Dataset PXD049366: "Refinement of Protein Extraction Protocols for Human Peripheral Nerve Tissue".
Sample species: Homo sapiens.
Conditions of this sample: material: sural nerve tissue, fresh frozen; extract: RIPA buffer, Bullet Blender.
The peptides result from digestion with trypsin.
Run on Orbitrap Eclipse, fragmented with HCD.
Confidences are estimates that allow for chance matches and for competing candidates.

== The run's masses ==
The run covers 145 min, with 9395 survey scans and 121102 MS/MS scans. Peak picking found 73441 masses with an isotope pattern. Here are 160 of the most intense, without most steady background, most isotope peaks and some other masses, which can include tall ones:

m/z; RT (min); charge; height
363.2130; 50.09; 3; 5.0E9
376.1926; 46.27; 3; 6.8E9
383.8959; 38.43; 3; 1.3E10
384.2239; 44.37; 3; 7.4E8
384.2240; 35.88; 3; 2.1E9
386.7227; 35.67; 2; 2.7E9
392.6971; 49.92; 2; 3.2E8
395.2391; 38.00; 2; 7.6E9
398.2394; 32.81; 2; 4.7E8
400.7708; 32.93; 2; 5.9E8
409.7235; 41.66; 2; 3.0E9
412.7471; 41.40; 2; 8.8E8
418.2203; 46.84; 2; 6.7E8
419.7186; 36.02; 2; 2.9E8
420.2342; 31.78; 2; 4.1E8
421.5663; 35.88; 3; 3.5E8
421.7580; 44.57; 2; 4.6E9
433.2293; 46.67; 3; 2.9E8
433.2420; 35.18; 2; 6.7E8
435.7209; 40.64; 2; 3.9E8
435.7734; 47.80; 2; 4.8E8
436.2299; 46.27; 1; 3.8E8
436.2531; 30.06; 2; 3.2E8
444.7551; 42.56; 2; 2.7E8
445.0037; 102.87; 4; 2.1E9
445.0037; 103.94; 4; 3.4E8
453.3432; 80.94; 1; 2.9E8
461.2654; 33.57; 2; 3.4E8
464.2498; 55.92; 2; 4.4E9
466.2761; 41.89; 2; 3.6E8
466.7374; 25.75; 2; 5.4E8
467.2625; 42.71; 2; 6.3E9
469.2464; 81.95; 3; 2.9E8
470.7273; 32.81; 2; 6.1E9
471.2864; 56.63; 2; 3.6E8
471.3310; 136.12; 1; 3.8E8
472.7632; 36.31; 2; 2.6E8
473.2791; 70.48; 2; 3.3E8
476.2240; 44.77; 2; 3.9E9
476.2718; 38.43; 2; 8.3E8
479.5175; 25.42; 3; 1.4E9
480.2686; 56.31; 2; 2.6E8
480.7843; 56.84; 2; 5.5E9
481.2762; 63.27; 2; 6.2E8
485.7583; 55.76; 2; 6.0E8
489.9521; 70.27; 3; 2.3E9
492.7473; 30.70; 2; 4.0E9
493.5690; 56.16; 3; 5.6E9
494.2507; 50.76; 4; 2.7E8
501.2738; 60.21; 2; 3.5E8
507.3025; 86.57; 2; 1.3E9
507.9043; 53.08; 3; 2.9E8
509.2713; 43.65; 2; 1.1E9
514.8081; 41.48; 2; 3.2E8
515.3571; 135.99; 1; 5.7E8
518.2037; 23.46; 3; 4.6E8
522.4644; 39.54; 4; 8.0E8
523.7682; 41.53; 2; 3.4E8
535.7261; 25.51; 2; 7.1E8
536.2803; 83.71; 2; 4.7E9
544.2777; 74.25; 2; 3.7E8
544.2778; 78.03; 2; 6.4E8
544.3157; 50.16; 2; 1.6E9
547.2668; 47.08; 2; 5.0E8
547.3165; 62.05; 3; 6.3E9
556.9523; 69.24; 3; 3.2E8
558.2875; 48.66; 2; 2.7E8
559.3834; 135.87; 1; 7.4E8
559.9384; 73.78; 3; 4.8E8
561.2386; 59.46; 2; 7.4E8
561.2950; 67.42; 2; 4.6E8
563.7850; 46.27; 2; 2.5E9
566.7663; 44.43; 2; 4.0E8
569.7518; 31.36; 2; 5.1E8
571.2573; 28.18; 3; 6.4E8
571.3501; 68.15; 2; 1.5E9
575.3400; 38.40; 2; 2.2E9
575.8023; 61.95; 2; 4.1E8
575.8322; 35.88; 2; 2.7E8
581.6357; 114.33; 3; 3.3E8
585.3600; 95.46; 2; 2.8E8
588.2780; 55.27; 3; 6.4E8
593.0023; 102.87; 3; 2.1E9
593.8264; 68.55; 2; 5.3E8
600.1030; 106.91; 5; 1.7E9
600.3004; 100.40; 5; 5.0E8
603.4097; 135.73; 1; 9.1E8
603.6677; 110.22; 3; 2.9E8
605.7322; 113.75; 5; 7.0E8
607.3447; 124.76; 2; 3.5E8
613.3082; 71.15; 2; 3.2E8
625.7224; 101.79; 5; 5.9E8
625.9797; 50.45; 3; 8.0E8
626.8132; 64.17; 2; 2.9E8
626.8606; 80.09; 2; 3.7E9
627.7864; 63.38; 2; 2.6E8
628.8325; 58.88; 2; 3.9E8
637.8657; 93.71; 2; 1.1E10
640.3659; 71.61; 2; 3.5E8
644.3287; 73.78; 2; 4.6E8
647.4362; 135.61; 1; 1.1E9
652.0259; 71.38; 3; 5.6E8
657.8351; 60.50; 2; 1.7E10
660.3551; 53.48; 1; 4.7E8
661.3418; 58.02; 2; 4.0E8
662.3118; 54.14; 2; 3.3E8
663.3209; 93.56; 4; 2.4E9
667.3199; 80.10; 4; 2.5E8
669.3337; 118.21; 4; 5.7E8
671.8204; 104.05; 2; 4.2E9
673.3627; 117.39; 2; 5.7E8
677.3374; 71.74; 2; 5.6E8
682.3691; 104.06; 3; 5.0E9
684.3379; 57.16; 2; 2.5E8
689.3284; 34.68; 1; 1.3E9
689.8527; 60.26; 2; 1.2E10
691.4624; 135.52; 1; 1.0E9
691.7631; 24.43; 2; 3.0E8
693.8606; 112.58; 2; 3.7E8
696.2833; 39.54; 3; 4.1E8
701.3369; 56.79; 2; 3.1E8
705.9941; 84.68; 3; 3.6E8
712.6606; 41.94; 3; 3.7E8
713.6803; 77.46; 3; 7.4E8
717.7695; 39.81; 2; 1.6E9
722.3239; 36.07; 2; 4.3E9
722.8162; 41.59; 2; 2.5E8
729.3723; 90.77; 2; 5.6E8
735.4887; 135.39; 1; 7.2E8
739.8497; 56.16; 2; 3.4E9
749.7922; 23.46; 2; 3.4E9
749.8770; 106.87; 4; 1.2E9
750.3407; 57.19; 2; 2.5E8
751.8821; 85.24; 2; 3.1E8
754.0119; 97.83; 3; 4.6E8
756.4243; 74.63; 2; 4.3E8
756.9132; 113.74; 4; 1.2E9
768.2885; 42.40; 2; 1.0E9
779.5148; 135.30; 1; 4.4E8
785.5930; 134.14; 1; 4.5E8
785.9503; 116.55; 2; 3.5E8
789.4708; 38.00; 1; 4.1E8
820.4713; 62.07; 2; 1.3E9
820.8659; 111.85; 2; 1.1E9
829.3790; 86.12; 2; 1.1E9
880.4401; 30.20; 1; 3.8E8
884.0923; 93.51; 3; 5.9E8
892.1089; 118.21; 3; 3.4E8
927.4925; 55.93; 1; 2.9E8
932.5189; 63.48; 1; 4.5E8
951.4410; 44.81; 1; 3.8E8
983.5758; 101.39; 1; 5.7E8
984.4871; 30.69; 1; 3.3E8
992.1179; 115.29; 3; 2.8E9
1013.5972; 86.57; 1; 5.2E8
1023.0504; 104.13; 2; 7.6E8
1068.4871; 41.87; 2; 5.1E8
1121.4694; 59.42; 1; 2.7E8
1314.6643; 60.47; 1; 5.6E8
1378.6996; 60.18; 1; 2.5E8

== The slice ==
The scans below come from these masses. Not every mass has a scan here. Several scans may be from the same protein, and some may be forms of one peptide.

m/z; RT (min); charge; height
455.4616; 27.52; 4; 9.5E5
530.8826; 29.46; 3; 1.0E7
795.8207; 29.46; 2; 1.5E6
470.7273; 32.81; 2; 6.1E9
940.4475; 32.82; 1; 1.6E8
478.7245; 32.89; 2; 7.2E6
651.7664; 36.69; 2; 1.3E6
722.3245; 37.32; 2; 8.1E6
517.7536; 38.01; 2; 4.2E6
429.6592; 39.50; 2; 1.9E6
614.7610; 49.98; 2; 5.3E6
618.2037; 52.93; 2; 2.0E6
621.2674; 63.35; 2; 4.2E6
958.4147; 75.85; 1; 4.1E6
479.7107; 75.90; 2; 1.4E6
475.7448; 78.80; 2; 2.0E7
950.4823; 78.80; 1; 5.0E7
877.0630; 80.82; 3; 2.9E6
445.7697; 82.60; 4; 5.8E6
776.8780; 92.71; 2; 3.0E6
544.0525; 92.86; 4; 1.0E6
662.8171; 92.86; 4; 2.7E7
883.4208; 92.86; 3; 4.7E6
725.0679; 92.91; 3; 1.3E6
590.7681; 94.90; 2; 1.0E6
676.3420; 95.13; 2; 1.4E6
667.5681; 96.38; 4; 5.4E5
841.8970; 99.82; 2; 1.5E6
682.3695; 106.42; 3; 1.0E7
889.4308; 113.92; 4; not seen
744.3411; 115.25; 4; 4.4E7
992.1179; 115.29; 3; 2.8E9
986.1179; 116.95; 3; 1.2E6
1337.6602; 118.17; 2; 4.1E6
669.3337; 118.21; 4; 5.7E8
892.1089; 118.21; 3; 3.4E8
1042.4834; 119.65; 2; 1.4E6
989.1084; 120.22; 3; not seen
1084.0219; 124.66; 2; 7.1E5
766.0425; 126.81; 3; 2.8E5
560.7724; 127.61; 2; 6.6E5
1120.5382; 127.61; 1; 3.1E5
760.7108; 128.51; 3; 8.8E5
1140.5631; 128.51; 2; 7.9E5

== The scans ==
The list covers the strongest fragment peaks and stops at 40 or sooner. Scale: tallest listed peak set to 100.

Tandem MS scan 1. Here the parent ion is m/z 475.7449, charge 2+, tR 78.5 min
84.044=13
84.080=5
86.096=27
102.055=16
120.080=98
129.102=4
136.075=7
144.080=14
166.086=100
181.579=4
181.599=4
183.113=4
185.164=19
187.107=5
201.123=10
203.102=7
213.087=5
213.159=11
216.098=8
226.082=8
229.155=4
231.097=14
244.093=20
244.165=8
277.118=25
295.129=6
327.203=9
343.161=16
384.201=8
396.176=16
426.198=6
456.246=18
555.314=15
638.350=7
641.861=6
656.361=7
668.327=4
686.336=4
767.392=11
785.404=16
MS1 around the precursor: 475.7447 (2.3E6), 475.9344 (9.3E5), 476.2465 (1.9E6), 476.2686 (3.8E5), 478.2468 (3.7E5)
Matched peaks: y1 at 166.086, y2 at 295.129, y3 at 396.176, b2 at 213.159, b3 at 327.203, b4 at 456.246, b5 at 555.314, b6 at 656.361, b7 at 785.404, y2-H2O at 277.118, b6-H2O at 638.350, b7-H2O at 767.392, a2 at 185.164, int. VT-H2O at 183.113, int. VT at 201.123, int. TE-CO at 203.102, int. TE-H2O at 213.087, int. NE-CO at 216.098, int. NE-H2O at 226.082, int. TE at 231.097, int. NE at 244.093, int. VNE at 343.161, immonium E-H2O at 84.044, immonium L/I at 86.096, immonium E at 102.055, immonium F at 120.080
Proposed peptides:
1. LVNEVTEF (confidence 0.99)

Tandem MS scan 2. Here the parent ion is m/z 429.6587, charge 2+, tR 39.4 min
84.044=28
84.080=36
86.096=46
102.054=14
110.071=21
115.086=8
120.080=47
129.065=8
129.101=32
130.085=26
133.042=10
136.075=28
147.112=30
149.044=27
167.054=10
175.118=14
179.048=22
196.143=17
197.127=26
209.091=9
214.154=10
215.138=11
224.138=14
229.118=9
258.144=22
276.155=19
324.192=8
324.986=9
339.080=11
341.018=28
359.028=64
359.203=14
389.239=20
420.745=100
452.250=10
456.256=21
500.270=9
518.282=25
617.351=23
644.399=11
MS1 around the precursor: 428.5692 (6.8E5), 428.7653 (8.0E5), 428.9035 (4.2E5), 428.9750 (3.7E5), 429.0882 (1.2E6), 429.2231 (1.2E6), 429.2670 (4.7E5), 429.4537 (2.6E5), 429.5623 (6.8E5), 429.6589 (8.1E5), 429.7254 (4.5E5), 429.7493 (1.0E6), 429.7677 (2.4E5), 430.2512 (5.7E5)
Matched peaks: y1 at 179.048, y2 at 339.080, a2 at 115.086, immonium E-H2O at 84.044, immonium E at 102.054, immonium F at 120.080, immonium C(cam) at 133.042
Proposed peptides:
1. AAFTEC(+57.02)C(+57.02) (confidence 0.35)
2. something unlisted (confidence 0.65)

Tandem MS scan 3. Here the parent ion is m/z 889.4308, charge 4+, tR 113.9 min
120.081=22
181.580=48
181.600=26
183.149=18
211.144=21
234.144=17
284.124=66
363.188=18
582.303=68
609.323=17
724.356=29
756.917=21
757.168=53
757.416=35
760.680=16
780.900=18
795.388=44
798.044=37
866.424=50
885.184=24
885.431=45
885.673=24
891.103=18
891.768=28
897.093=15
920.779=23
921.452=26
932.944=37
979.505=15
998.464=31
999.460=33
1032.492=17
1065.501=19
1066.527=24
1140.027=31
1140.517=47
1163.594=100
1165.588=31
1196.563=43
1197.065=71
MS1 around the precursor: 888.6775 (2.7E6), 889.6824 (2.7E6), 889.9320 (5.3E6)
Matched peaks: y2 at 234.144, y3 at 363.188, y5 at 609.323, y6 at 724.356, y7 at 795.388, y8 at 866.424, y9 at 979.505, y10 at 1066.527, y11 at 1163.594, y11++ at 582.303, b2 at 211.144, b16++ at 932.944, b17++ at 998.464, b20++ at 1140.027, b21++ at 1196.563, b21+++ at 798.044, b24+++ at 897.093, b25+++ at 920.779, a2 at 183.149, precursor-NH3++++ at 885.184, int. PAD at 284.124, immonium F at 120.081, precursor-NH3++++ 13C at 885.431, b21++ 13C at 1197.065
Proposed peptides:
1. PLLEKSHC(+57.02)IAEVENDEMPADLPSLAADFVESK (confidence 0.90)

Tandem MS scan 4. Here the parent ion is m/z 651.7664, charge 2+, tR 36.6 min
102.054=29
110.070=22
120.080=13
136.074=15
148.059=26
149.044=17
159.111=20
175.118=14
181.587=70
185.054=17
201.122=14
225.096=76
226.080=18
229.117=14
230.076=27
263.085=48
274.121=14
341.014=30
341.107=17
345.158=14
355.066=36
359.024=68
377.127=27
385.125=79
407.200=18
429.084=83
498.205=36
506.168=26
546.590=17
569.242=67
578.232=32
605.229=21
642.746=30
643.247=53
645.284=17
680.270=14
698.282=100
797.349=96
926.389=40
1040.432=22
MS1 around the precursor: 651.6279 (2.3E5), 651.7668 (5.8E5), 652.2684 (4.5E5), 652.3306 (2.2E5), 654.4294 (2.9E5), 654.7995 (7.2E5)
Matched peaks: y1 at 148.059, y2 at 263.085, y3 at 377.127, y4 at 506.168, y5 at 605.229, b2 at 225.096, b3 at 385.125, b4 at 498.205, b5 at 569.242, b6 at 698.282, b7 at 797.349, b8 at 926.389, b9 at 1040.432, b10++ at 578.232, b6-H2O at 680.270, precursor-H2O++ at 642.746, precursor-NH3++ at 643.247, int. EV-CO at 201.122, int. EV at 229.117, int. ND at 230.076, int. C(+57.02)IA at 345.158, immonium E at 102.054, immonium H at 110.070
Proposed peptides:
1. SHC(+57.02)IAEVENDE (confidence 0.99)

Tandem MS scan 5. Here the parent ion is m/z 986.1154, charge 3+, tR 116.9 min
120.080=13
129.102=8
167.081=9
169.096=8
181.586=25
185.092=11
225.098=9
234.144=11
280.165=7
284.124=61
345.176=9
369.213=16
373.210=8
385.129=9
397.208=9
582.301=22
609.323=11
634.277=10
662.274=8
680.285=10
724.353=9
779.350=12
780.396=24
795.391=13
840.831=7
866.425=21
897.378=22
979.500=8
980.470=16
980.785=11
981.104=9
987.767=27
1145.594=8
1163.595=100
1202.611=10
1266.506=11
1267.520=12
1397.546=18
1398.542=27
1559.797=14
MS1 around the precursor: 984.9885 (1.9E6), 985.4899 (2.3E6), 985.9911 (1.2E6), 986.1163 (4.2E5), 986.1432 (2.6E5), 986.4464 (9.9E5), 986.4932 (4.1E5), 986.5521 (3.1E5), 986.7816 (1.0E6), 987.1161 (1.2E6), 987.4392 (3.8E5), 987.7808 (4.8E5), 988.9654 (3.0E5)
Against scan 3, the neutral mass is about 598.37 Da lighter. Recurring here: scan 3's y2, y5, y6, y7, y8, y9, y11 and y11++. Moved by the same mass, divided by the ion's charge: scan 3's b20++ to 840.831 (b15++ here), b21++ to 897.378 (b16++ here).
Matched peaks: y2 at 234.144, y5 at 609.323, y6 at 724.353, y7 at 795.391, y8 at 866.425, y9 at 979.500, y11 at 1163.595, y11++ at 582.301, y15 at 1559.797, y15++ at 780.396, b2 at 225.098, b3 at 385.129, b6 at 680.285, b7 at 779.350, b11 at 1266.506, b12 at 1397.546, b15++ at 840.831, b16++ at 897.378, y1-H2O at 129.102, y3-H2O at 345.176, y11-H2O at 1145.594, b6-H2O at 662.274, int. PS-H2O at 167.081, int. PA at 169.096, int. PS at 185.092, int. PAD at 284.124, int. PSLA at 369.213, int. PADL at 397.208, immonium F at 120.080, b11 13C at 1267.520, b12 13C at 1398.542
Proposed peptides:
1. SHC(+57.02)IAE(-18.01)VENDEMPADLPSLAADFVESK (confidence 0.85)
2. something unlisted (confidence 0.15)

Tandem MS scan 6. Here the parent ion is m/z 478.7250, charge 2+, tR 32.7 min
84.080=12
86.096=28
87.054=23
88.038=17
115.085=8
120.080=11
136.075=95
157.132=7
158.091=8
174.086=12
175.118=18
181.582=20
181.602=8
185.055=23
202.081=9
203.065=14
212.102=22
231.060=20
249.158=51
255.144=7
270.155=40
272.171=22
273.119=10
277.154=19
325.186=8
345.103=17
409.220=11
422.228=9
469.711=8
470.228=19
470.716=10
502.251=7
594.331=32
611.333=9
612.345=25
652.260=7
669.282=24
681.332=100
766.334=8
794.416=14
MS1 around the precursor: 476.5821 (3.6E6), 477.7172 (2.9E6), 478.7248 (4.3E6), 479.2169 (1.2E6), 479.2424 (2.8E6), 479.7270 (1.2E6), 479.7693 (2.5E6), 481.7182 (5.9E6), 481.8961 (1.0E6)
Matched peaks: y1 at 175.118, y2 at 272.171, y5 at 612.345, b2 at 231.060, b3 at 345.103, y1-NH3 at 158.091, y2-NH3 at 255.144, a1 at 88.038, a2 at 203.065, int. NLP at 325.186, immonium L/I at 86.096, immonium N at 87.054
Proposed peptides:
1. DDNP(+15.99)NLPR (confidence 0.50)
2. something unlisted (confidence 0.50)

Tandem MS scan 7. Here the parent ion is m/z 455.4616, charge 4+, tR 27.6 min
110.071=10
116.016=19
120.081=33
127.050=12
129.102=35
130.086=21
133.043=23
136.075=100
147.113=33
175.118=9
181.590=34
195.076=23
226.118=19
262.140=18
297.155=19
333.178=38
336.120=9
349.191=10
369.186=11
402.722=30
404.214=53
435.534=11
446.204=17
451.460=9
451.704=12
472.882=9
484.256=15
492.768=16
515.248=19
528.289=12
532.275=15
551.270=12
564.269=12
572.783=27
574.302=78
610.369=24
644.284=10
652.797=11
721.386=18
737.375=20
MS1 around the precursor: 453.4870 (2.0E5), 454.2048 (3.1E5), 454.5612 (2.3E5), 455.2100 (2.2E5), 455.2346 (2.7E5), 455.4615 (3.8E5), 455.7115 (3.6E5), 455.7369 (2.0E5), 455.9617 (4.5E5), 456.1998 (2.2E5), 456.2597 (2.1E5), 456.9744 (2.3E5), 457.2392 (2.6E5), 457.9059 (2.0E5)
Matched peaks: y1 at 147.113, y2 at 262.140, y3 at 333.178, y4 at 404.214, y5 at 532.275, b8++ at 484.256, b9++ at 564.269, b10++ at 644.284, y1-H2O at 129.102, y1-NH3 at 130.086, y5-NH3 at 515.248, immonium F at 120.081, immonium C(cam) at 133.043, immonium Y at 136.075
Proposed peptides:
1. RYKAAFTEC(+57.02)C(+57.02)QAADK (confidence 0.99)

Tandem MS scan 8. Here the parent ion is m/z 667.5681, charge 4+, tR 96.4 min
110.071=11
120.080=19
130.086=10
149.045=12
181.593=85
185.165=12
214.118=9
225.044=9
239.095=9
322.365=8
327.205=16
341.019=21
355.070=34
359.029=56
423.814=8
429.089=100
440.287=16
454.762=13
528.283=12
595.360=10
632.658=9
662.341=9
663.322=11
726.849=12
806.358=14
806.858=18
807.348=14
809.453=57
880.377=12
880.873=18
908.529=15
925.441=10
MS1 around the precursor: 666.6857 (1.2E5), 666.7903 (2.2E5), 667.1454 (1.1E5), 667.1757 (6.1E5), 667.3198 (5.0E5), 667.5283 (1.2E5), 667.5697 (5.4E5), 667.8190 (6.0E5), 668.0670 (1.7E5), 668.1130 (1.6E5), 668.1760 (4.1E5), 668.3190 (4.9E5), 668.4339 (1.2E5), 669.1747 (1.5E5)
Matched peaks: y12++ at 726.849, y13++ at 806.858, y14++ at 880.377, b5 at 595.360, b7 at 809.453, b8 at 908.529, b8++ at 454.762, b9++ at 528.283, y1-NH3 at 130.086, a2 at 185.165, precursor-NH3++++ at 663.322, immonium H at 110.071, immonium F at 120.080, y14++ 13C at 880.873
Proposed peptides:
1. LVRPEVDVM(+15.99)C(+57.02)TAFHDN(+0.98)EETFLK (confidence 0.45)
2. something unlisted (confidence 0.55)

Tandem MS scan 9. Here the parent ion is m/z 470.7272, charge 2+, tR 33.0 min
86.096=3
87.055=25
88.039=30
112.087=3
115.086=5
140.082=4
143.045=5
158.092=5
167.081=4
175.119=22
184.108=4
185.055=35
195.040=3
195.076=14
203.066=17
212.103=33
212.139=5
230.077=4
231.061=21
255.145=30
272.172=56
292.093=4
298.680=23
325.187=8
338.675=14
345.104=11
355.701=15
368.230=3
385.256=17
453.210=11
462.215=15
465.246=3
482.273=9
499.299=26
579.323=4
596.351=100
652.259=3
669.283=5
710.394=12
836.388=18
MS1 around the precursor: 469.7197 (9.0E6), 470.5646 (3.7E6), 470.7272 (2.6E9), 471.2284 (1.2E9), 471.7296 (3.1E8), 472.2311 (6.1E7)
Matched peaks: y1 at 175.119, y2 at 272.172, y3 at 385.256, y4 at 499.299, y5 at 596.351, y5++ at 298.680, y6 at 710.394, y6++ at 355.701, b2 at 231.061, b3 at 345.104, b6 at 669.283, y1-NH3 at 158.092, y2-NH3 at 255.145, y3-NH3 at 368.230, y4-NH3 at 482.273, y5-NH3 at 579.323, b6-NH3 at 652.259, a1 at 88.039, a2 at 203.066, precursor-NH3++ at 462.215, int. NP-CO at 184.108, int. NP at 212.103, int. DN at 230.077, int. PNL at 325.187, immonium L/I at 86.096, immonium N at 87.055, immonium R-NH3 at 112.087
Proposed peptides:
1. DDNPNLPR (confidence 0.99)

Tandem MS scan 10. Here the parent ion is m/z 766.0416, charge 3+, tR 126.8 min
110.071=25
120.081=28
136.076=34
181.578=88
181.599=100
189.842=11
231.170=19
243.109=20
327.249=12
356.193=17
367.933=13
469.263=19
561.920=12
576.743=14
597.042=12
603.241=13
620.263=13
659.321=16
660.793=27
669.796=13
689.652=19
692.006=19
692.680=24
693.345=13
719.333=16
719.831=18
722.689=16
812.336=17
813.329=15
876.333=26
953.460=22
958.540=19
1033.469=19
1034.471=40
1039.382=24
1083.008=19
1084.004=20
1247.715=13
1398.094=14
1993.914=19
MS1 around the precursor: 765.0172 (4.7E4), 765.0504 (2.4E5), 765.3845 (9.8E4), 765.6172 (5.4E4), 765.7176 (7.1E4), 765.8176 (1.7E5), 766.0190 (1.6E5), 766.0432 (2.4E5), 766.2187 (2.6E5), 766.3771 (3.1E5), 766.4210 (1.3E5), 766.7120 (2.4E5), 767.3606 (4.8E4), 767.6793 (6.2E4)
Matched peaks: y2 at 231.170, y8 at 958.540, b7 at 876.333, b8 at 1039.382, b9++ at 576.743, b10++ at 620.263, b11++ at 669.796, b12++ at 719.333, b16++ at 953.460, b17++ at 1033.469, b18++ at 1083.008, b7-CH4SO at 812.336, b11-H2O++ at 660.793, int. LNQ at 356.193, immonium Y at 136.076, b12++ 13C at 719.831
Proposed peptides:
1. RM(+15.99)PC(+57.02)AEDYLSVVLNQLC(+57.02)VL (confidence 0.60)
2. RMP(+15.99)C(+57.02)AEDYLSVVLNQLC(+57.02)VL (confidence 0.35)

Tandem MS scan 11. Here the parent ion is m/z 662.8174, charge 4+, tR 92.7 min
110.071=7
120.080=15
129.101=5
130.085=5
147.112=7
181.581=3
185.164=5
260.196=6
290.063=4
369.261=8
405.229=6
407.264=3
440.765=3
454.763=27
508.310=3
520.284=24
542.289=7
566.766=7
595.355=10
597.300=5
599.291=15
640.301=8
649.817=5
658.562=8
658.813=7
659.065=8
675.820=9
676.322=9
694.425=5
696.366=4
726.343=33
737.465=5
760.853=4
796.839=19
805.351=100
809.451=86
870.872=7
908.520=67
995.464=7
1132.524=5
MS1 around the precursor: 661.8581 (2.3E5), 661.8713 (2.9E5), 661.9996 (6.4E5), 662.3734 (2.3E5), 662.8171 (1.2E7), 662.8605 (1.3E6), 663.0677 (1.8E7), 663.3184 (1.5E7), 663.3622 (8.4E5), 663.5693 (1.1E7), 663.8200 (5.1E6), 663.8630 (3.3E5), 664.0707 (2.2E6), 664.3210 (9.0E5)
Matched peaks: y1 at 147.112, y2 at 260.196, y3 at 407.264, y4 at 508.310, y8 at 995.464, y9 at 1132.524, y9++ at 566.766, y10++ at 640.301, y11++ at 675.820, y14++ at 870.872, b3 at 369.261, b5 at 595.355, b6 at 694.425, b7 at 809.451, b7++ at 405.229, b8 at 908.520, b8++ at 454.763, b11++ at 649.817, y1-H2O at 129.101, y1-NH3 at 130.085, b10-H2O++ at 599.291, b12-H2O++ at 676.322, a2 at 185.164, precursor-NH3++++ at 658.562, immonium H at 110.071, immonium F at 120.080, precursor-NH3++++ 13C at 658.813, precursor-NH3++++ 13C2 at 659.065
Proposed peptides:
1. LVRPEVDVM(+15.99)C(+57.02)T(-18.01)AFHDNEETFLK (confidence 0.90)

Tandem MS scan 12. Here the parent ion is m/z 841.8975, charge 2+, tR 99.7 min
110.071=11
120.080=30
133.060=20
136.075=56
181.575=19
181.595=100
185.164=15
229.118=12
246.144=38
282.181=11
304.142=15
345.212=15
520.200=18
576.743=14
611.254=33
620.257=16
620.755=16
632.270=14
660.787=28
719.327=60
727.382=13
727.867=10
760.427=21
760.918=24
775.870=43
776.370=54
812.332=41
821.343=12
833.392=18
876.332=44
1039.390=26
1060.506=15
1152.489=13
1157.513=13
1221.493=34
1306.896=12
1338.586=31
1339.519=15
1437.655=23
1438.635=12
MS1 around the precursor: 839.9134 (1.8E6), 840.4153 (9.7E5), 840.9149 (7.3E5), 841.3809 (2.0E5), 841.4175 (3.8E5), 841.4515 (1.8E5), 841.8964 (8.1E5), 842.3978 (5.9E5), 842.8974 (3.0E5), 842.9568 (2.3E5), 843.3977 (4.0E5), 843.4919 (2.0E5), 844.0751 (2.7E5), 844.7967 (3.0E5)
Matched peaks: y1 at 133.060, y2 at 246.144, y3 at 345.212, b2 at 304.142, b5 at 632.270, b7 at 876.332, b8 at 1039.390, b8++ at 520.200, b9 at 1152.489, b9++ at 576.743, b10++ at 620.257, b11 at 1338.586, b12 at 1437.655, b12++ at 719.327, b13++ at 775.870, y2-NH3 at 229.118, b7-CH4SO at 812.332, b10-H2O at 1221.493, b10-H2O++ at 611.254, b11-H2O++ at 660.787, precursor-NH3++ at 833.392, immonium Y at 136.075, b10++ 13C at 620.755, b13++ 13C at 776.370
Proposed peptides:
1. RM(+15.99)PC(+57.02)AEDYLSVVLN (confidence 0.95)

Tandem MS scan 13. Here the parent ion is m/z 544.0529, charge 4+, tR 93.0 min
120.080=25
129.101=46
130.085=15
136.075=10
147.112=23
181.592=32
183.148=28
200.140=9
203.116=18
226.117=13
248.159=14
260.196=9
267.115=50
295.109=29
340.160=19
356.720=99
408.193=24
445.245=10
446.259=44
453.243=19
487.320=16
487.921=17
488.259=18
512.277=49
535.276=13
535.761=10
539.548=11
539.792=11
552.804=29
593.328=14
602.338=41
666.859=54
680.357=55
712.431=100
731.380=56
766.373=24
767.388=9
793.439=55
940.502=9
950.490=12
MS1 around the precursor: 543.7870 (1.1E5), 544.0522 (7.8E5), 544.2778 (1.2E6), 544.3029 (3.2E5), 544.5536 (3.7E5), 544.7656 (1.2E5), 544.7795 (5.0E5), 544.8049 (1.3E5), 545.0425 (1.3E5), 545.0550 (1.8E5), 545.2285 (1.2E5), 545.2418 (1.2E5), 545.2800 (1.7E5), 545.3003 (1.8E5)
Matched peaks: y1 at 147.112, y2 at 260.196, y4 at 487.320, y6 at 712.431, y6++ at 356.720, b6 at 766.373, b9++ at 552.804, b10++ at 602.338, b11++ at 666.859, b12++ at 731.380, b12+++ at 487.921, y1-H2O at 129.101, y1-NH3 at 130.085, b10-H2O++ at 593.328, precursor-H2O++++ at 539.548, precursor-NH3++++ at 539.792, int. PQ at 226.117, int. PQN at 340.160, int. PQNL at 453.243, immonium F at 120.080, b12+++ 13C at 488.259
Proposed peptides:
1. KVFDEFKPLVEEPQNLIK (confidence 0.90)

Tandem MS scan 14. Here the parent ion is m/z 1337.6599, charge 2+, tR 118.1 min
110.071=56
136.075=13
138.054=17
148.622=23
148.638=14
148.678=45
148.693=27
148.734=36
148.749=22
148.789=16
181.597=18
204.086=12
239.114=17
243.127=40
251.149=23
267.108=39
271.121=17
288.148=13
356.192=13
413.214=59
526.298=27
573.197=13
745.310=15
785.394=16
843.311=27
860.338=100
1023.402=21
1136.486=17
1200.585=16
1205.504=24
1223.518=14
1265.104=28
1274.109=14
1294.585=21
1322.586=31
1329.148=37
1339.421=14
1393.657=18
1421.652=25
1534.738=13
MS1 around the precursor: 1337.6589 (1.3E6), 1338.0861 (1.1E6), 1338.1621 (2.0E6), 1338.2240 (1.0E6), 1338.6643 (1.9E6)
Matched peaks: y3 at 413.214, y4 at 526.298, y6 at 785.394, b2 at 288.148, b6 at 745.310, b7 at 860.338, b8 at 1023.402, b9 at 1136.486, b10 at 1223.518, b11 at 1322.586, b12 at 1421.652, b13 at 1534.738, b2-NH3 at 271.121, b7-NH3 at 843.311, b10-H2O at 1205.504, a11 at 1294.585, a12 at 1393.657, precursor-NH3++ at 1329.148, int. HE-CO at 239.114, int. LH at 251.149, int. HE at 267.108, int. LNQ at 356.192, int. PC(+57.02)AED at 573.197, immonium H at 110.071, immonium Y at 136.075
Proposed peptides:
1. RMPC(+57.02)AEDYLSVVLNQLC(+57.02)VLHEK (confidence 0.99)

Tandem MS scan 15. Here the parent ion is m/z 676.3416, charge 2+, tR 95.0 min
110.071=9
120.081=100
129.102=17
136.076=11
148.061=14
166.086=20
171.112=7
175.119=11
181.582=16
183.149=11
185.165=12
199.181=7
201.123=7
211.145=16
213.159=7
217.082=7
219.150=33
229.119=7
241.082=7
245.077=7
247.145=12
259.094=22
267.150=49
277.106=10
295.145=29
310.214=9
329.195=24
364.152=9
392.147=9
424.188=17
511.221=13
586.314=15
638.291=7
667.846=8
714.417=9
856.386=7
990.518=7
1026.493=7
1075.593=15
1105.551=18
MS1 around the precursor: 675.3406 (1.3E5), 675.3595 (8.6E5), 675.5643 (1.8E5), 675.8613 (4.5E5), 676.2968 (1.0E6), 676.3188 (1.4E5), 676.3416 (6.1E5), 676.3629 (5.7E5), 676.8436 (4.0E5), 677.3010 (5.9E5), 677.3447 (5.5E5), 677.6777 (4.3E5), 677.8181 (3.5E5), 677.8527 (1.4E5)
Matched peaks: y1 at 148.061, y2 at 277.106, y5 at 586.314, y6 at 714.417, y8 at 990.518, y9 at 1105.551, b2 at 247.145, b5 at 638.291, b9 at 1075.593, y2-H2O at 259.094, a2 at 219.150, precursor-NH3++ at 667.846, int. PL-CO at 183.149, int. VE-CO at 201.123, int. PL at 211.145, int. DE-CO at 217.082, int. VE at 229.119, int. DE at 245.077, int. PLV at 310.214, int. FDE at 392.147, immonium F at 120.081
Proposed peptides:
1. VFDEFKPLVEE (confidence 0.99)

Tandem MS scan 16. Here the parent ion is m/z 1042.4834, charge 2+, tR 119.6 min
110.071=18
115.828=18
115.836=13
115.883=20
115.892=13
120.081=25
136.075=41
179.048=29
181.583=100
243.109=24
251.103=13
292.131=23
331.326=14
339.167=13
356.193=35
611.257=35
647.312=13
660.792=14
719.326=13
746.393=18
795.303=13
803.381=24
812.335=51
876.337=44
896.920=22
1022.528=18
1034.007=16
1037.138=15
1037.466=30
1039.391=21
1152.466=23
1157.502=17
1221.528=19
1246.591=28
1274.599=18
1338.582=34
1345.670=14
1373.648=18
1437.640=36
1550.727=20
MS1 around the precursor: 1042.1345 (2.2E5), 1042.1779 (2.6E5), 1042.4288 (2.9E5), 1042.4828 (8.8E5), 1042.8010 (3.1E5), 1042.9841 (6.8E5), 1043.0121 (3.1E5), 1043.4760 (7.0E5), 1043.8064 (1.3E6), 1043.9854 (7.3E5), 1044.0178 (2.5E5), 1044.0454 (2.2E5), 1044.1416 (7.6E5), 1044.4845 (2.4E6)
Relative to scan 12, the neutral mass is about 401.17 Da heavier. Recurring here: scan 12's b7, b8, b9, b11, b12 and b12++. Moved by the same mass: scan 12's y2 to 647.312 (y5 here), y3 to 746.393 (y6 here).
Matched peaks: y1 at 179.048, y2 at 292.131, y5 at 647.312, y6 at 746.393, b7 at 876.337, b8 at 1039.391, b9 at 1152.466, b11 at 1338.582, b12 at 1437.640, b12++ at 719.326, b13 at 1550.727, b15++ at 896.920, b7-CH4SO at 812.335, b10-H2O++ at 611.257, b11-H2O++ at 660.792, b12-CH4SO at 1373.648, int. LNQ at 356.193, immonium Y at 136.075
Proposed peptides:
1. RM(+15.99)PC(+57.02)AEDYLSVVLNQLC(+57.02) (confidence 0.60)
2. RMP(+15.99)C(+57.02)AEDYLSVVLNQLC(+57.02) (confidence 0.40)

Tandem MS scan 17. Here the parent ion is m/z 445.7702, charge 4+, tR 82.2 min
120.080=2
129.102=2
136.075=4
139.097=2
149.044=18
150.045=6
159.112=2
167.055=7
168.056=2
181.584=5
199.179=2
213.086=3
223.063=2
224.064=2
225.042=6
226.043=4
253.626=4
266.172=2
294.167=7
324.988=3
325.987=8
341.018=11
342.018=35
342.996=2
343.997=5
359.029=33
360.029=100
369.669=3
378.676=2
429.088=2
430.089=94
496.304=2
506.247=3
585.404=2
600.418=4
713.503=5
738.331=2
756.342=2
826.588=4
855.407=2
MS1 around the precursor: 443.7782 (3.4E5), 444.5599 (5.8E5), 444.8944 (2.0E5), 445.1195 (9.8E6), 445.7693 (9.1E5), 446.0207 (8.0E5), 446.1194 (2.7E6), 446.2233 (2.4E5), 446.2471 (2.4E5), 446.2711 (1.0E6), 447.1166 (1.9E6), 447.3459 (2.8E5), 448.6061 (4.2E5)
Matched peaks: y5 at 600.418, y6 at 713.503, y7 at 826.588, y13+++ at 496.304, b2 at 294.167, b4 at 506.247, b4++ at 253.626, b6 at 756.342, b6++ at 378.676, b7 at 855.407, y1-H2O at 129.102, b6-H2O at 738.331, b6-H2O++ at 369.669, a2 at 266.172, immonium Y at 136.075
Proposed peptides:
1. RHPDYSVVLLLRLAK (confidence 0.90)

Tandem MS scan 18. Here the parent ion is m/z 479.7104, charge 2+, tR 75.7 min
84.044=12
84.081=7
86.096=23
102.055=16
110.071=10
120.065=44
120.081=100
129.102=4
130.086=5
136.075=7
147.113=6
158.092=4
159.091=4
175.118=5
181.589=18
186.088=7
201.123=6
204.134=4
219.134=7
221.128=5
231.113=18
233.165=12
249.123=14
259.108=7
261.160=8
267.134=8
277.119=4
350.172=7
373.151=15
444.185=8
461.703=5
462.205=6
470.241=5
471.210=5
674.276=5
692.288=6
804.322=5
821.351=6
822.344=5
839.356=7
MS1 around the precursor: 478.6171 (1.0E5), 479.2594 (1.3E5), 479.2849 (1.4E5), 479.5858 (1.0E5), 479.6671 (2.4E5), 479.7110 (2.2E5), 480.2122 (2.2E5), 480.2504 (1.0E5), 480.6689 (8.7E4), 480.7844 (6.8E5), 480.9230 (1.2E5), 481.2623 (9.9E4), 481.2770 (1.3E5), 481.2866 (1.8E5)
Matched peaks: y1 at 120.065, y2 at 267.134, b2 at 277.119, b6 at 692.288, b7 at 839.356, y3-H2O at 350.172, b2-H2O at 259.108, b3-H2O at 373.151, b4-H2O at 444.185, b6-H2O at 674.276, b7-H2O at 821.351, a1 at 102.055, a2 at 249.123, int. NA-CO at 158.092, int. NA at 186.088, immonium E-H2O at 84.044, immonium F at 120.081
Proposed peptides:
1. EFNAETFT (confidence 0.99)

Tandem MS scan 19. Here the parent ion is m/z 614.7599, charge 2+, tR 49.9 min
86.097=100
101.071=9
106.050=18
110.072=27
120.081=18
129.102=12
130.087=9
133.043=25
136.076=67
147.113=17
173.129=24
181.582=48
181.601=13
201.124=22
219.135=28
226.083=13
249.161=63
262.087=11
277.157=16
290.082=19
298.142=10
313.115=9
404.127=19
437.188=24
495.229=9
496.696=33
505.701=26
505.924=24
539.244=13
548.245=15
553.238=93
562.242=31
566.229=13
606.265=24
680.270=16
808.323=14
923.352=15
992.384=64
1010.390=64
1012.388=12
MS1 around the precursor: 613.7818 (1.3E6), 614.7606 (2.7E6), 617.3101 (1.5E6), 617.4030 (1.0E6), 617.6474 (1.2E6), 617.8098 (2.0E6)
Matched peaks: y1 at 106.050, y2 at 219.135, b2 at 277.157, b3 at 437.188, b4 at 566.229, b5 at 680.270, b6 at 808.323, b7 at 923.352, b8 at 1010.390, y2-H2O at 201.124, b8-H2O at 992.384, a2 at 249.161, int. C(+57.02)E-CO at 262.087, int. C(+57.02)E at 290.082, int. C(+57.02)EN at 404.127, immonium L/I at 86.097, immonium Q at 101.071, immonium C(cam) at 133.043, immonium Y at 136.076
Proposed peptides:
1. YIC(+57.02)ENQDSIS (confidence 0.99)

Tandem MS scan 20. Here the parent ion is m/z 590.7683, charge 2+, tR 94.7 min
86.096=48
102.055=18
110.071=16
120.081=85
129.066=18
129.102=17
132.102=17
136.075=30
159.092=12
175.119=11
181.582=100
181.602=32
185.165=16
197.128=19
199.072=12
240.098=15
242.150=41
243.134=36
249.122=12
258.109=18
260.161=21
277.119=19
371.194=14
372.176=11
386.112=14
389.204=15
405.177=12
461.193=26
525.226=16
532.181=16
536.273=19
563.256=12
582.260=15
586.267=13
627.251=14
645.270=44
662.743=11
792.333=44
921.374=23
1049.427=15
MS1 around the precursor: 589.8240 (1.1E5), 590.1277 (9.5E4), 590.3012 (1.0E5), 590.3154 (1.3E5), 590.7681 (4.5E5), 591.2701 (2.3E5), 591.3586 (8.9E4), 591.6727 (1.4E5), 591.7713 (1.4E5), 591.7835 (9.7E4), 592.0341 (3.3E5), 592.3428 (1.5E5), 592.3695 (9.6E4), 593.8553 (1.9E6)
Matched peaks: y1 at 132.102, y2 at 260.161, y3 at 389.204, y4 at 536.273, b4 at 532.181, b5 at 645.270, b6 at 792.333, b7 at 921.374, b8 at 1049.427, y2-H2O at 242.150, y2-NH3 at 243.134, y3-H2O at 371.194, y3-NH3 at 372.176, b3-NH3 at 386.112, b5-H2O at 627.251, precursor-NH3++ at 582.260, int. EQ-H2O at 240.098, int. FE-CO at 249.122, int. EQ at 258.109, int. FE at 277.119, int. FEQ at 405.177, immonium L/I at 86.096, immonium E at 102.055, immonium F at 120.081
Proposed peptides:
1. QNC(+57.02)ELFEQL (confidence 0.99)

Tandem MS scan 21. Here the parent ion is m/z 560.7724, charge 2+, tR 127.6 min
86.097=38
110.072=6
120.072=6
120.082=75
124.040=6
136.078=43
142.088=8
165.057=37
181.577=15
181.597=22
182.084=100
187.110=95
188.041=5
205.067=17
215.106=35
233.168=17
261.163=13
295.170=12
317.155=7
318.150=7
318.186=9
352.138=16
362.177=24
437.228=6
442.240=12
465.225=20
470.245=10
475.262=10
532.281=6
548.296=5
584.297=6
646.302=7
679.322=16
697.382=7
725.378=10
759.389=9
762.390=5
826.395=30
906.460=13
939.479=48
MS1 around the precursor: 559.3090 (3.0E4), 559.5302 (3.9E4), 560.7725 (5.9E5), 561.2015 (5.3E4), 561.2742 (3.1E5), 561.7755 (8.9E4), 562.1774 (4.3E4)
Matched peaks: y1 at 182.084, y2 at 295.170, y3 at 442.240, y5 at 646.302, y6 at 759.389, y7 at 906.460, b2 at 215.106, b3 at 362.177, b4 at 475.262, b5 at 532.281, b6 at 679.322, b7 at 826.395, b8 at 939.479, b7-CH4SO at 762.390, a2 at 187.110, int. GM(+15.99) at 205.067, int. FL-CO at 233.168, int. FL at 261.163, int. FLG at 318.186, int. GM(+15.99)F at 352.138, int. FLGM(+15.99) at 465.225, immonium L/I at 86.097, immonium F at 120.082, immonium Y at 136.078
Proposed peptides:
1. DVFLGM(+15.99)FLY (confidence 0.99)

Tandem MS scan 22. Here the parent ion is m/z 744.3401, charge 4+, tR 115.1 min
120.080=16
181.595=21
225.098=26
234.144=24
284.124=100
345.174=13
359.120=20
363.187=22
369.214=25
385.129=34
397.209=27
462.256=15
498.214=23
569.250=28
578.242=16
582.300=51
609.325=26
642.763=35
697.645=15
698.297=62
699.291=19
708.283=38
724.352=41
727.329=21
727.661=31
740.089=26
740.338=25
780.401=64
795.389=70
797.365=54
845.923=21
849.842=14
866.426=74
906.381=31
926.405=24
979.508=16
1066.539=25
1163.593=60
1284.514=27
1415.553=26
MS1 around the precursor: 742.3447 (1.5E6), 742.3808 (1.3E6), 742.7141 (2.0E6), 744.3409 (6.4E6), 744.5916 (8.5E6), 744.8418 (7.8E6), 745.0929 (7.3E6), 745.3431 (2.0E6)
Compared with scan 5, this peptide measures about 18.01 Da heavier. Recurring here: that scan's y5, y6, y7, y8, y9, y11, y11++ and y15++. Shifted by that mass, divided by the ion's charge: that scan's b6 to 698.297, b7 to 797.365, b11 to 1284.514, b12 to 1415.553, b15++ to 849.842.
Matched peaks: y2 at 234.144, y3 at 363.187, y4 at 462.256, y5 at 609.325, y6 at 724.352, y7 at 795.389, y8 at 866.426, y9 at 979.508, y10 at 1066.539, y11 at 1163.593, y11++ at 582.300, y15++ at 780.401, y16++ at 845.923, b2 at 225.098, b3 at 385.129, b4 at 498.214, b5 at 569.250, b6 at 698.297, b7 at 797.365, b8 at 926.405, b10++ at 578.242, b11 at 1284.514, b11++ at 642.763, b12 at 1415.553, b12++ at 708.283, b15++ at 849.842, b16++ at 906.381, y3-H2O at 345.174, precursor-NH3++++ at 740.089, int. PAD at 284.124, int. END at 359.120, int. PSLA at 369.214, int. PADL at 397.209, immonium F at 120.080, precursor-NH3++++ 13C at 740.338
Proposed peptides:
1. SHC(+57.02)IAEVENDEMPADLPSLAADFVESK (confidence 0.99)

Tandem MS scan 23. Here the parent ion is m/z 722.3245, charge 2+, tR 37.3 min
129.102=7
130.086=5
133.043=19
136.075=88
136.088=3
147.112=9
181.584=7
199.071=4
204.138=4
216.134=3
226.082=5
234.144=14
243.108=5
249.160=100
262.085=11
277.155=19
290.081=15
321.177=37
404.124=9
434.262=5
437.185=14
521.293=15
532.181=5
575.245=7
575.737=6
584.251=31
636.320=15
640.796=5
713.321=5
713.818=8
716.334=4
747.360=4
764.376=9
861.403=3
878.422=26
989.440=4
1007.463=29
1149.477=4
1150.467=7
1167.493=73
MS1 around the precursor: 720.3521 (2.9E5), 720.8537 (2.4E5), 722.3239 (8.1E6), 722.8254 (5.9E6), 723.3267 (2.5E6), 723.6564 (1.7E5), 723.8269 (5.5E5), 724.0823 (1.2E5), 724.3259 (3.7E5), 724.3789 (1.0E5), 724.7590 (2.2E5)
Relative to scan 19, the neutral mass is about 215.13 Da heavier. Shared peaks include that scan's b2 and b3. Shifted by that mass: scan 19's y1 to 321.177 (y3 here), y2 to 434.262 (y4 here).
Matched peaks: y1 at 147.112, y2 at 234.144, y3 at 321.177, y4 at 434.262, y5 at 521.293, y6 at 636.320, y7 at 764.376, y8 at 878.422, y9 at 1007.463, y10 at 1167.493, y10++ at 584.251, y11++ at 640.796, b2 at 277.155, b3 at 437.185, y1-H2O at 129.102, y1-NH3 at 130.086, y2-H2O at 216.134, y7-NH3 at 747.360, y8-NH3 at 861.403, y10-H2O at 1149.477, y10-NH3 at 1150.467, y10-H2O++ at 575.245, y10-NH3++ at 575.737, a2 at 249.160, precursor-H2O++ at 713.321, precursor-NH3++ at 713.818, int. NQ at 243.108, int. C(+57.02)E-CO at 262.085, int. C(+57.02)E at 290.081, int. C(+57.02)EN at 404.124, int. C(+57.02)ENQ at 532.181, immonium C(cam) at 133.043, immonium Y at 136.075
Proposed peptides:
1. YIC(+57.02)ENQDSISSK (confidence 0.99)

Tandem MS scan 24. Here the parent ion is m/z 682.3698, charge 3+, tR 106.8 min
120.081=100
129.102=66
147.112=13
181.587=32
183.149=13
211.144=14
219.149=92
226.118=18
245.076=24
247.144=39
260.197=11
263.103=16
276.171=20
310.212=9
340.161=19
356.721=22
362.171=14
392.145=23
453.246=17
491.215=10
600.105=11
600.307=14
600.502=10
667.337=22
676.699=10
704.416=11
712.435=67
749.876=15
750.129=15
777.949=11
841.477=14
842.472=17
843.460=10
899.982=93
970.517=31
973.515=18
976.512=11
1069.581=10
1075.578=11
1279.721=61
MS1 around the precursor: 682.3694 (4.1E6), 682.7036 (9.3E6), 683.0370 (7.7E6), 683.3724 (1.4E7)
Relative to scan 13, this peptide measures about 128.09 Da lighter. Shared peaks include that scan's y1, y2, y6 and y6++. Shifted by that mass, divided by the ion's charge: scan 13's b12++ to 667.337 (b11++ here).
Matched peaks: y1 at 147.112, y2 at 260.197, y6 at 712.435, y6++ at 356.721, y7 at 841.477, y8 at 970.517, y9 at 1069.581, y11 at 1279.721, y12++ at 704.416, y13++ at 777.949, y14++ at 842.472, y15++ at 899.982, y16++ at 973.515, b2 at 247.144, b3 at 362.171, b4 at 491.215, b8 at 976.512, b9 at 1075.578, b11++ at 667.337, y1-H2O at 129.102, a2 at 219.149, precursor-NH3+++ at 676.699, int. PL-CO at 183.149, int. PL at 211.144, int. PQ at 226.118, int. DE at 245.076, int. FD at 263.103, int. FK at 276.171, int. PLV at 310.212, int. PQN at 340.161, int. FDE at 392.145, int. PQNL at 453.246, immonium F at 120.081
Proposed peptides:
1. VFDEFKPLVEEPQNLIK (confidence 0.99)

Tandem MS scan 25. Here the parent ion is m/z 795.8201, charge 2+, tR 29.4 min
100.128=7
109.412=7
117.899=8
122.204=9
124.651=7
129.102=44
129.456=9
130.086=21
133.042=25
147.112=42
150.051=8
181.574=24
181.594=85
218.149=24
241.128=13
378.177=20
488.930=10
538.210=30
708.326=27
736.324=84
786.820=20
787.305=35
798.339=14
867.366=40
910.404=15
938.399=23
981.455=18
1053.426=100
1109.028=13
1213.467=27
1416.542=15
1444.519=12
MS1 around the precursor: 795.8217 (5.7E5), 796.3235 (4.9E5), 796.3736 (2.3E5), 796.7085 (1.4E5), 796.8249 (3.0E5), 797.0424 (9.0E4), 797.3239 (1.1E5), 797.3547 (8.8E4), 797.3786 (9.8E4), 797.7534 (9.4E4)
Matched peaks: y1 at 147.112, y2 at 218.149, y3 at 378.177, y4 at 538.210, b6 at 736.324, b7 at 867.366, b8 at 938.399, b9 at 1053.426, b10 at 1213.467, b12 at 1444.519, y1-H2O at 129.102, y1-NH3 at 130.086, a6 at 708.326, a8 at 910.404, precursor-H2O++ at 786.820, precursor-NH3++ at 787.305, immonium C(cam) at 133.042
Proposed peptides:
1. RETYGEMADC(+57.02)C(+57.02)AK (confidence 0.99)

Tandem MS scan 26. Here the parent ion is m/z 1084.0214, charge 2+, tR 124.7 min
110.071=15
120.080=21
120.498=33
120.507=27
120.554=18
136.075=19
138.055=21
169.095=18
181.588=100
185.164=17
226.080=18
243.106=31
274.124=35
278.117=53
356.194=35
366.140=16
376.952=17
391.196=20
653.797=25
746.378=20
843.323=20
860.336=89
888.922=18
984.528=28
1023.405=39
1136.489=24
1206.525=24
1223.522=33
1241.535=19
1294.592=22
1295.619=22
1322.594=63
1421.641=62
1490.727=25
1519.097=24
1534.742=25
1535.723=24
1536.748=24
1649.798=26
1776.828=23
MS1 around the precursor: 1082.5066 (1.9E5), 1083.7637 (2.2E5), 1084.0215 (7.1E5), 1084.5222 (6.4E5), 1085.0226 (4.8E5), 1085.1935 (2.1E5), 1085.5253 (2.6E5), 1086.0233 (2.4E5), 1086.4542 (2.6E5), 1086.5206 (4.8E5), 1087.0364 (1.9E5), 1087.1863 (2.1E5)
Relative to scan 14, the neutral mass is about 507.28 Da lighter. The peaks in common include scan 14's b7, b8, b9, b10, b11, b12 and b13. Moved by the same mass: scan 14's y6 to 278.117 (y2 here).
Matched peaks: y2 at 278.117, y3 at 391.196, y6 at 746.378, b7 at 860.336, b8 at 1023.405, b9 at 1136.489, b10 at 1223.522, b11 at 1322.594, b12 at 1421.641, b13 at 1534.742, b15 at 1776.828, b15++ at 888.922, b7-NH3 at 843.323, a11 at 1294.592, int. NQ at 243.106, int. LC(+57.02) at 274.124, int. LNQ at 356.194, immonium Y at 136.075
Proposed peptides:
1. RMPC(+57.02)AEDYLSVVLNQLC(+57.02)V (confidence 0.99)

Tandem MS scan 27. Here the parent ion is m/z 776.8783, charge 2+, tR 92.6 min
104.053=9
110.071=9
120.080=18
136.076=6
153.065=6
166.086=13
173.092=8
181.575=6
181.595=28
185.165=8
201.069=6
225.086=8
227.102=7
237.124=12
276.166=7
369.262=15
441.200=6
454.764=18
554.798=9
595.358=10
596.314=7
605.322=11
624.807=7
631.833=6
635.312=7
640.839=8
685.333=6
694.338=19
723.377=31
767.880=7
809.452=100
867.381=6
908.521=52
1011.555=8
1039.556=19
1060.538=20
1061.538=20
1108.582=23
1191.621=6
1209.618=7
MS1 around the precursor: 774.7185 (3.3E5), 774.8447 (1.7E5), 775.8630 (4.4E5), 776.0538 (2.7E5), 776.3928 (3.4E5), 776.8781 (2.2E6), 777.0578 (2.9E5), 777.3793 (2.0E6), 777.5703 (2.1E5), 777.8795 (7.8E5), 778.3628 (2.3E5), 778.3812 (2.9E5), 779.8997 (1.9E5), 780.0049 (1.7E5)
Relative to scan 11, this peptide measures about 1095.50 Da lighter. The peaks in common include scan 11's b3, b5, b7, b8 and b8++.
Matched peaks: y1 at 166.086, y2 at 237.124, b3 at 369.262, b5 at 595.358, b7 at 809.452, b8 at 908.521, b8++ at 454.764, b12++ at 694.338, b12-H2O++ at 685.333, a2 at 185.165, precursor-H2O++ at 767.880, int. TA at 173.092, int. PE at 227.102, int. PEVD at 441.200, immonium M at 104.053, immonium F at 120.080
Proposed peptides:
1. LVRPEVDVM(+15.99)C(+57.02)TAF (confidence 0.99)

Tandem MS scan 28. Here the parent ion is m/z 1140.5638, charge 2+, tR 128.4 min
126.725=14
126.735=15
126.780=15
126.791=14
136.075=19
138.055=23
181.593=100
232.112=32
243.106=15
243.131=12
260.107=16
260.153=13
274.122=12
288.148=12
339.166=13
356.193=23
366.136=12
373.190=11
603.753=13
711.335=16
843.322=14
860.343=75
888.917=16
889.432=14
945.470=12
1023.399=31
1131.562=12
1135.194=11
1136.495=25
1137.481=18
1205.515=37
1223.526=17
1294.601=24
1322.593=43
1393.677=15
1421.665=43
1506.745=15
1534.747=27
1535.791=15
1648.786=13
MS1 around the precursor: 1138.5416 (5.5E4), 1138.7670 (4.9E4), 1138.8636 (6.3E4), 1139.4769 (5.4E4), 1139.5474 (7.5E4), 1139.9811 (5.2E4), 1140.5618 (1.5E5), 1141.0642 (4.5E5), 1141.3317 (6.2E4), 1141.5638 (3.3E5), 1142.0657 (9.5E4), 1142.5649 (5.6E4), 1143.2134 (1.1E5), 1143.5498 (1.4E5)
Compared with scan 26, this peptide measures about 113.08 Da heavier. Shared peaks include scan 26's b7, b8, b9, b10, b11, b12, b13 and b15++.
Matched peaks: b2 at 288.148, b7 at 860.343, b8 at 1023.399, b9 at 1136.495, b10 at 1223.526, b11 at 1322.593, b12 at 1421.665, b12++ at 711.335, b13 at 1534.747, b14 at 1648.786, b15++ at 888.917, b16++ at 945.470, y3-H2O at 373.190, b7-NH3 at 843.322, b10-H2O at 1205.515, b10-NH3++ at 603.753, a2 at 260.153, a11 at 1294.601, a13 at 1506.745, precursor-H2O++ at 1131.562, int. C(+57.02)V-CO at 232.112, int. C(+57.02)V at 260.107, int. LC(+57.02) at 274.122, int. LNQ at 356.193, immonium Y at 136.075
Proposed peptides:
1. RMPC(+57.02)AEDYLSVVLNQLC(+57.02)VL (confidence 0.99)

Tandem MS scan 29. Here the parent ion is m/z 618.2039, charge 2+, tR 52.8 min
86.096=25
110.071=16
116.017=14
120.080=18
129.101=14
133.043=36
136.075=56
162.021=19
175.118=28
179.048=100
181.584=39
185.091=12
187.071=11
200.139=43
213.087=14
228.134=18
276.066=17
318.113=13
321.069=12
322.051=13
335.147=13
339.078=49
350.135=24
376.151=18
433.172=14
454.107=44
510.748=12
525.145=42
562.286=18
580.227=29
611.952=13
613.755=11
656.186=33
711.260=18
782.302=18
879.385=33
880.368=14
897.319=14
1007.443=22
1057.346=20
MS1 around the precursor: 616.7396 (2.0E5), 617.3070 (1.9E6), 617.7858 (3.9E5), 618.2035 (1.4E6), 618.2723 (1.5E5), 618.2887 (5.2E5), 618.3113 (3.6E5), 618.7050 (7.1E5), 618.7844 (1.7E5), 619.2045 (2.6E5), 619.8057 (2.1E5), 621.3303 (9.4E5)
Matched peaks: y1 at 179.048, y2 at 339.078, y3 at 454.107, y4 at 525.145, y5 at 656.186, b5 at 580.227, b6 at 711.260, b7 at 782.302, b8 at 897.319, b9 at 1057.346, y2-H2O at 321.069, b2-H2O at 213.087, b3-H2O at 376.151, b4-H2O at 433.172, int. GE at 187.071, int. DC(+57.02) at 276.066, int. GEM at 318.113, int. YGE at 350.135, immonium C(cam) at 133.043, immonium Y at 136.075
Proposed peptides:
1. ETYGEMADC(+57.02)C(+57.02) (confidence 0.99)

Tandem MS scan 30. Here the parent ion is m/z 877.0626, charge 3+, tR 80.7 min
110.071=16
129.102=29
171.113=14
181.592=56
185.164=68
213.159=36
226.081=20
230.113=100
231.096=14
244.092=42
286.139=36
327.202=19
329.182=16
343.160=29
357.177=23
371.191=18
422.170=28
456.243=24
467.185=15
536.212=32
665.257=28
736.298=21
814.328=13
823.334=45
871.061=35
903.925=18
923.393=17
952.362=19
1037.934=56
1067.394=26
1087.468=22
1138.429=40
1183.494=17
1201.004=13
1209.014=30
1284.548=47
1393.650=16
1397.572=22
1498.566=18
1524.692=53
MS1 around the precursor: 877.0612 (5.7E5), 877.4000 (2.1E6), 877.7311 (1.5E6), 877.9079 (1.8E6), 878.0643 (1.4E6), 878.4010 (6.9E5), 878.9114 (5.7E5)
Against scan 1, the neutral mass is about 1678.69 Da heavier. Recurring here: scan 1's b2, b3 and b4.
Matched peaks: y3 at 422.170, y4 at 536.212, y5 at 665.257, y6 at 736.298, y8 at 952.362, y9 at 1067.394, y10 at 1138.429, y13 at 1498.566, y18++ at 1037.934, y19++ at 1087.468, y21++ at 1209.014, b2 at 213.159, b3 at 327.202, b4 at 456.243, b16++ at 903.925, y1-H2O at 129.102, a2 at 185.164, precursor-H2O+++ at 871.061, int. VA at 171.113, int. NE-H2O at 226.081, int. TE at 231.096, int. NE at 244.092, int. VAD at 286.139, int. VNE at 343.160
Proposed peptides:
1. LVNEVTEFAKTC(+57.02)VADESAENC(+57.02)DK (confidence 0.99)

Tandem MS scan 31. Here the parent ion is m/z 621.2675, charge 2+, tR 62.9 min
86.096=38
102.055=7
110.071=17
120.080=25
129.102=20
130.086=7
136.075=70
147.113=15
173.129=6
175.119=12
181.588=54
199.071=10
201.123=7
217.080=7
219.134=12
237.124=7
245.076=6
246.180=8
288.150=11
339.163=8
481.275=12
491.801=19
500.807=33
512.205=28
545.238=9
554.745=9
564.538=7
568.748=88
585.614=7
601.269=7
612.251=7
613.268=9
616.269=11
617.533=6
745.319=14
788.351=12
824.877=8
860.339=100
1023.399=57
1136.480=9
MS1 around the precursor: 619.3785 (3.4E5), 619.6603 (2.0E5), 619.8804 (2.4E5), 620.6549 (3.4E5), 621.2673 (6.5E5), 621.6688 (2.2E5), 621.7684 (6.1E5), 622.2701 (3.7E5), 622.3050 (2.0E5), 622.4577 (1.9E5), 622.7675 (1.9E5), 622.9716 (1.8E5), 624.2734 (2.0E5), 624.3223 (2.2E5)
Relative to scan 26, this peptide measures about 925.51 Da lighter. The peaks in common include that scan's b7, b8 and b9.
Matched peaks: y2 at 219.134, b2 at 288.150, b4 at 545.238, b5 at 616.269, b6 at 745.319, b7 at 860.339, b8 at 1023.399, b8++ at 512.205, b9 at 1136.480, b9++ at 568.748, y2-H2O at 201.123, int. ED-CO at 217.080, int. ED at 245.076, immonium L/I at 86.096, immonium E at 102.055, immonium Y at 136.075
Proposed peptides:
1. RMPC(+57.02)AEDYLS (confidence 0.99)

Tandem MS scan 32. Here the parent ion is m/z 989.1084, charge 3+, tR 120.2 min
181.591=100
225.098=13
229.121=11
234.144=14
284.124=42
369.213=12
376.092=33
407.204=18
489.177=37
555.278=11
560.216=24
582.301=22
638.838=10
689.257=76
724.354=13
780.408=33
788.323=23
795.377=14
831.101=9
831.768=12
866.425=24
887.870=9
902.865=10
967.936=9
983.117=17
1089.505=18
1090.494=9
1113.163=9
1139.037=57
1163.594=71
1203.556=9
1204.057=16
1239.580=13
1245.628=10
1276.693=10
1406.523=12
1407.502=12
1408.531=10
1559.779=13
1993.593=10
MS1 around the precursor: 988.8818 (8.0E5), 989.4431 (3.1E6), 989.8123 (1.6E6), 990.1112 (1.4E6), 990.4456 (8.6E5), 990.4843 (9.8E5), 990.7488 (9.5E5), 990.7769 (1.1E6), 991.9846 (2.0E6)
Relative to scan 22, the neutral mass is about 9.03 Da lighter. Shared peaks include that scan's b2, y2, y6, y7, y8, y11, y11++ and y15++. Moved by the same mass: that scan's b3 to 376.092, b4 to 489.177, b5 to 560.216, b6 to 689.257, b7 to 788.323.
Matched peaks: y2 at 234.144, y6 at 724.354, y7 at 795.377, y8 at 866.425, y11 at 1163.594, y11++ at 582.301, y12 at 1276.693, y12++ at 638.838, y15 at 1559.779, y15++ at 780.408, y20++ at 1089.505, y21++ at 1139.037, y22++ at 1203.556, b2 at 225.098, b3 at 376.092, b4 at 489.177, b5 at 560.216, b6 at 689.257, b7 at 788.323, b12 at 1406.523, precursor-H2O+++ at 983.117, int. PAD at 284.124, int. PSLA at 369.213, int. PSLAAD at 555.278, y22++ 13C at 1204.057
Proposed peptides:
1. SHC(+47.98)IAEVENDEMPADLPSLAADFVESK (confidence 0.90)

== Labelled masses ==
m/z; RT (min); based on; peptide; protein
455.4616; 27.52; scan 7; RYKAAFTEC(+57.02)C(+57.02)QAADK; ALB
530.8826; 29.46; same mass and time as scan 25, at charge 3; RETYGEMADC(+57.02)C(+57.02)AK; ALB
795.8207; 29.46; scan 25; RETYGEMADC(+57.02)C(+57.02)AK; ALB
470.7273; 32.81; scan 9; DDNPNLPR; ALB
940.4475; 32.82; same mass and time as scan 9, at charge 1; DDNPNLPR; ALB
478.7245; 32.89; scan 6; DDNP(+15.99)NLPR (only a guess); ALB, if the peptide is right
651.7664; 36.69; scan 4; SHC(+57.02)IAEVENDE; ALB
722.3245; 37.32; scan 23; YIC(+57.02)ENQDSISSK; ALB
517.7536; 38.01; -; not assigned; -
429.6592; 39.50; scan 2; AAFTEC(+57.02)C(+57.02) (only a guess); ALB, if the peptide is right
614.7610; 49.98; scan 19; YIC(+57.02)ENQDSIS; ALB
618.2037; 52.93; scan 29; ETYGEMADC(+57.02)C(+57.02); ALB
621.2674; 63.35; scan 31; RMPC(+57.02)AEDYLS; ALB
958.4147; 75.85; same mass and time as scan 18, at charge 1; EFNAETFT; ALB
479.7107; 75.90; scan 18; EFNAETFT; ALB
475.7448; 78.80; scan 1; LVNEVTEF; ALB
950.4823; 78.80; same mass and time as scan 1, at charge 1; LVNEVTEF; ALB
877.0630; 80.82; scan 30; LVNEVTEFAKTC(+57.02)VADESAENC(+57.02)DK; ALB
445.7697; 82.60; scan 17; RHPDYSVVLLLRLAK; ALB
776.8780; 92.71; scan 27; LVRPEVDVM(+15.99)C(+57.02)TAF; ALB
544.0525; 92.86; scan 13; KVFDEFKPLVEEPQNLIK; ALB
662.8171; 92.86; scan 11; LVRPEVDVM(+15.99)C(+57.02)T(-18.01)AFHDNEETFLK; ALB
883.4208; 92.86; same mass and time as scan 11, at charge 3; LVRPEVDVM(+15.99)C(+57.02)T(-18.01)AFHDNEETFLK; ALB
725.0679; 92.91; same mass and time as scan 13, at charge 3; KVFDEFKPLVEEPQNLIK; ALB
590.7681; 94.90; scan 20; QNC(+57.02)ELFEQL; ALB
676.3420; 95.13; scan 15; VFDEFKPLVEE; ALB
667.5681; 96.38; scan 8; LVRPEVDVM(+15.99)C(+57.02)TAFHDN(+0.98)EETFLK (only a guess); ALB, if the peptide is right
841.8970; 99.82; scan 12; RM(+15.99)PC(+57.02)AEDYLSVVLN; ALB
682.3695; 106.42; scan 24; VFDEFKPLVEEPQNLIK; ALB
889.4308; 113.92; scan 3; PLLEKSHC(+57.02)IAEVENDEMPADLPSLAADFVESK; ALB
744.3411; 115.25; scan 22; SHC(+57.02)IAEVENDEMPADLPSLAADFVESK; ALB
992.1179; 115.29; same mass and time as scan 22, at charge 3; SHC(+57.02)IAEVENDEMPADLPSLAADFVESK; ALB
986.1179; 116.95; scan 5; SHC(+57.02)IAE(-18.01)VENDEMPADLPSLAADFVESK; ALB
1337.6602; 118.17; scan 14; RMPC(+57.02)AEDYLSVVLNQLC(+57.02)VLHEK; ALB
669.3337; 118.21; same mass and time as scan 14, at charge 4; RMPC(+57.02)AEDYLSVVLNQLC(+57.02)VLHEK; ALB
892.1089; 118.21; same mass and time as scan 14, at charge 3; RMPC(+57.02)AEDYLSVVLNQLC(+57.02)VLHEK; ALB
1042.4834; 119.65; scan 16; RM(+15.99)PC(+57.02)AEDYLSVVLNQLC(+57.02) (site uncertain); ALB
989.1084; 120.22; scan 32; SHC(+47.98)IAEVENDEMPADLPSLAADFVESK; ALB
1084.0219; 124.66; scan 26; RMPC(+57.02)AEDYLSVVLNQLC(+57.02)V; ALB
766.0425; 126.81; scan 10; RM(+15.99)PC(+57.02)AEDYLSVVLNQLC(+57.02)VL (site uncertain); ALB
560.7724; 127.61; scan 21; DVFLGM(+15.99)FLY; ALB
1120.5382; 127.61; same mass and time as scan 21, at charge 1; DVFLGM(+15.99)FLY; ALB
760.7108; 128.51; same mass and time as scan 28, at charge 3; RMPC(+57.02)AEDYLSVVLNQLC(+57.02)VL; ALB
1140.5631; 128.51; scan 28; RMPC(+57.02)AEDYLSVVLNQLC(+57.02)VL; ALB

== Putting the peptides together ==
- Scans 1, 3, 4, 5, 7, 9, 10, 11, 12, 13, 14, 15, 16, 17, 18, 19, 20, 21, 22, 23, 24, 25, 26, 27, 28, 29, 30, 31 and 32: 26 peptides of Albumin (ALB, P02768). These scans cover residues 66-88, 105-117, 131-160, 184-198, 287-298, 306-337, 348-356, 361-375, 396-422, 469-490 and 525-532 of its 609 residues. Scans 2, 6 and 8 may belong here too.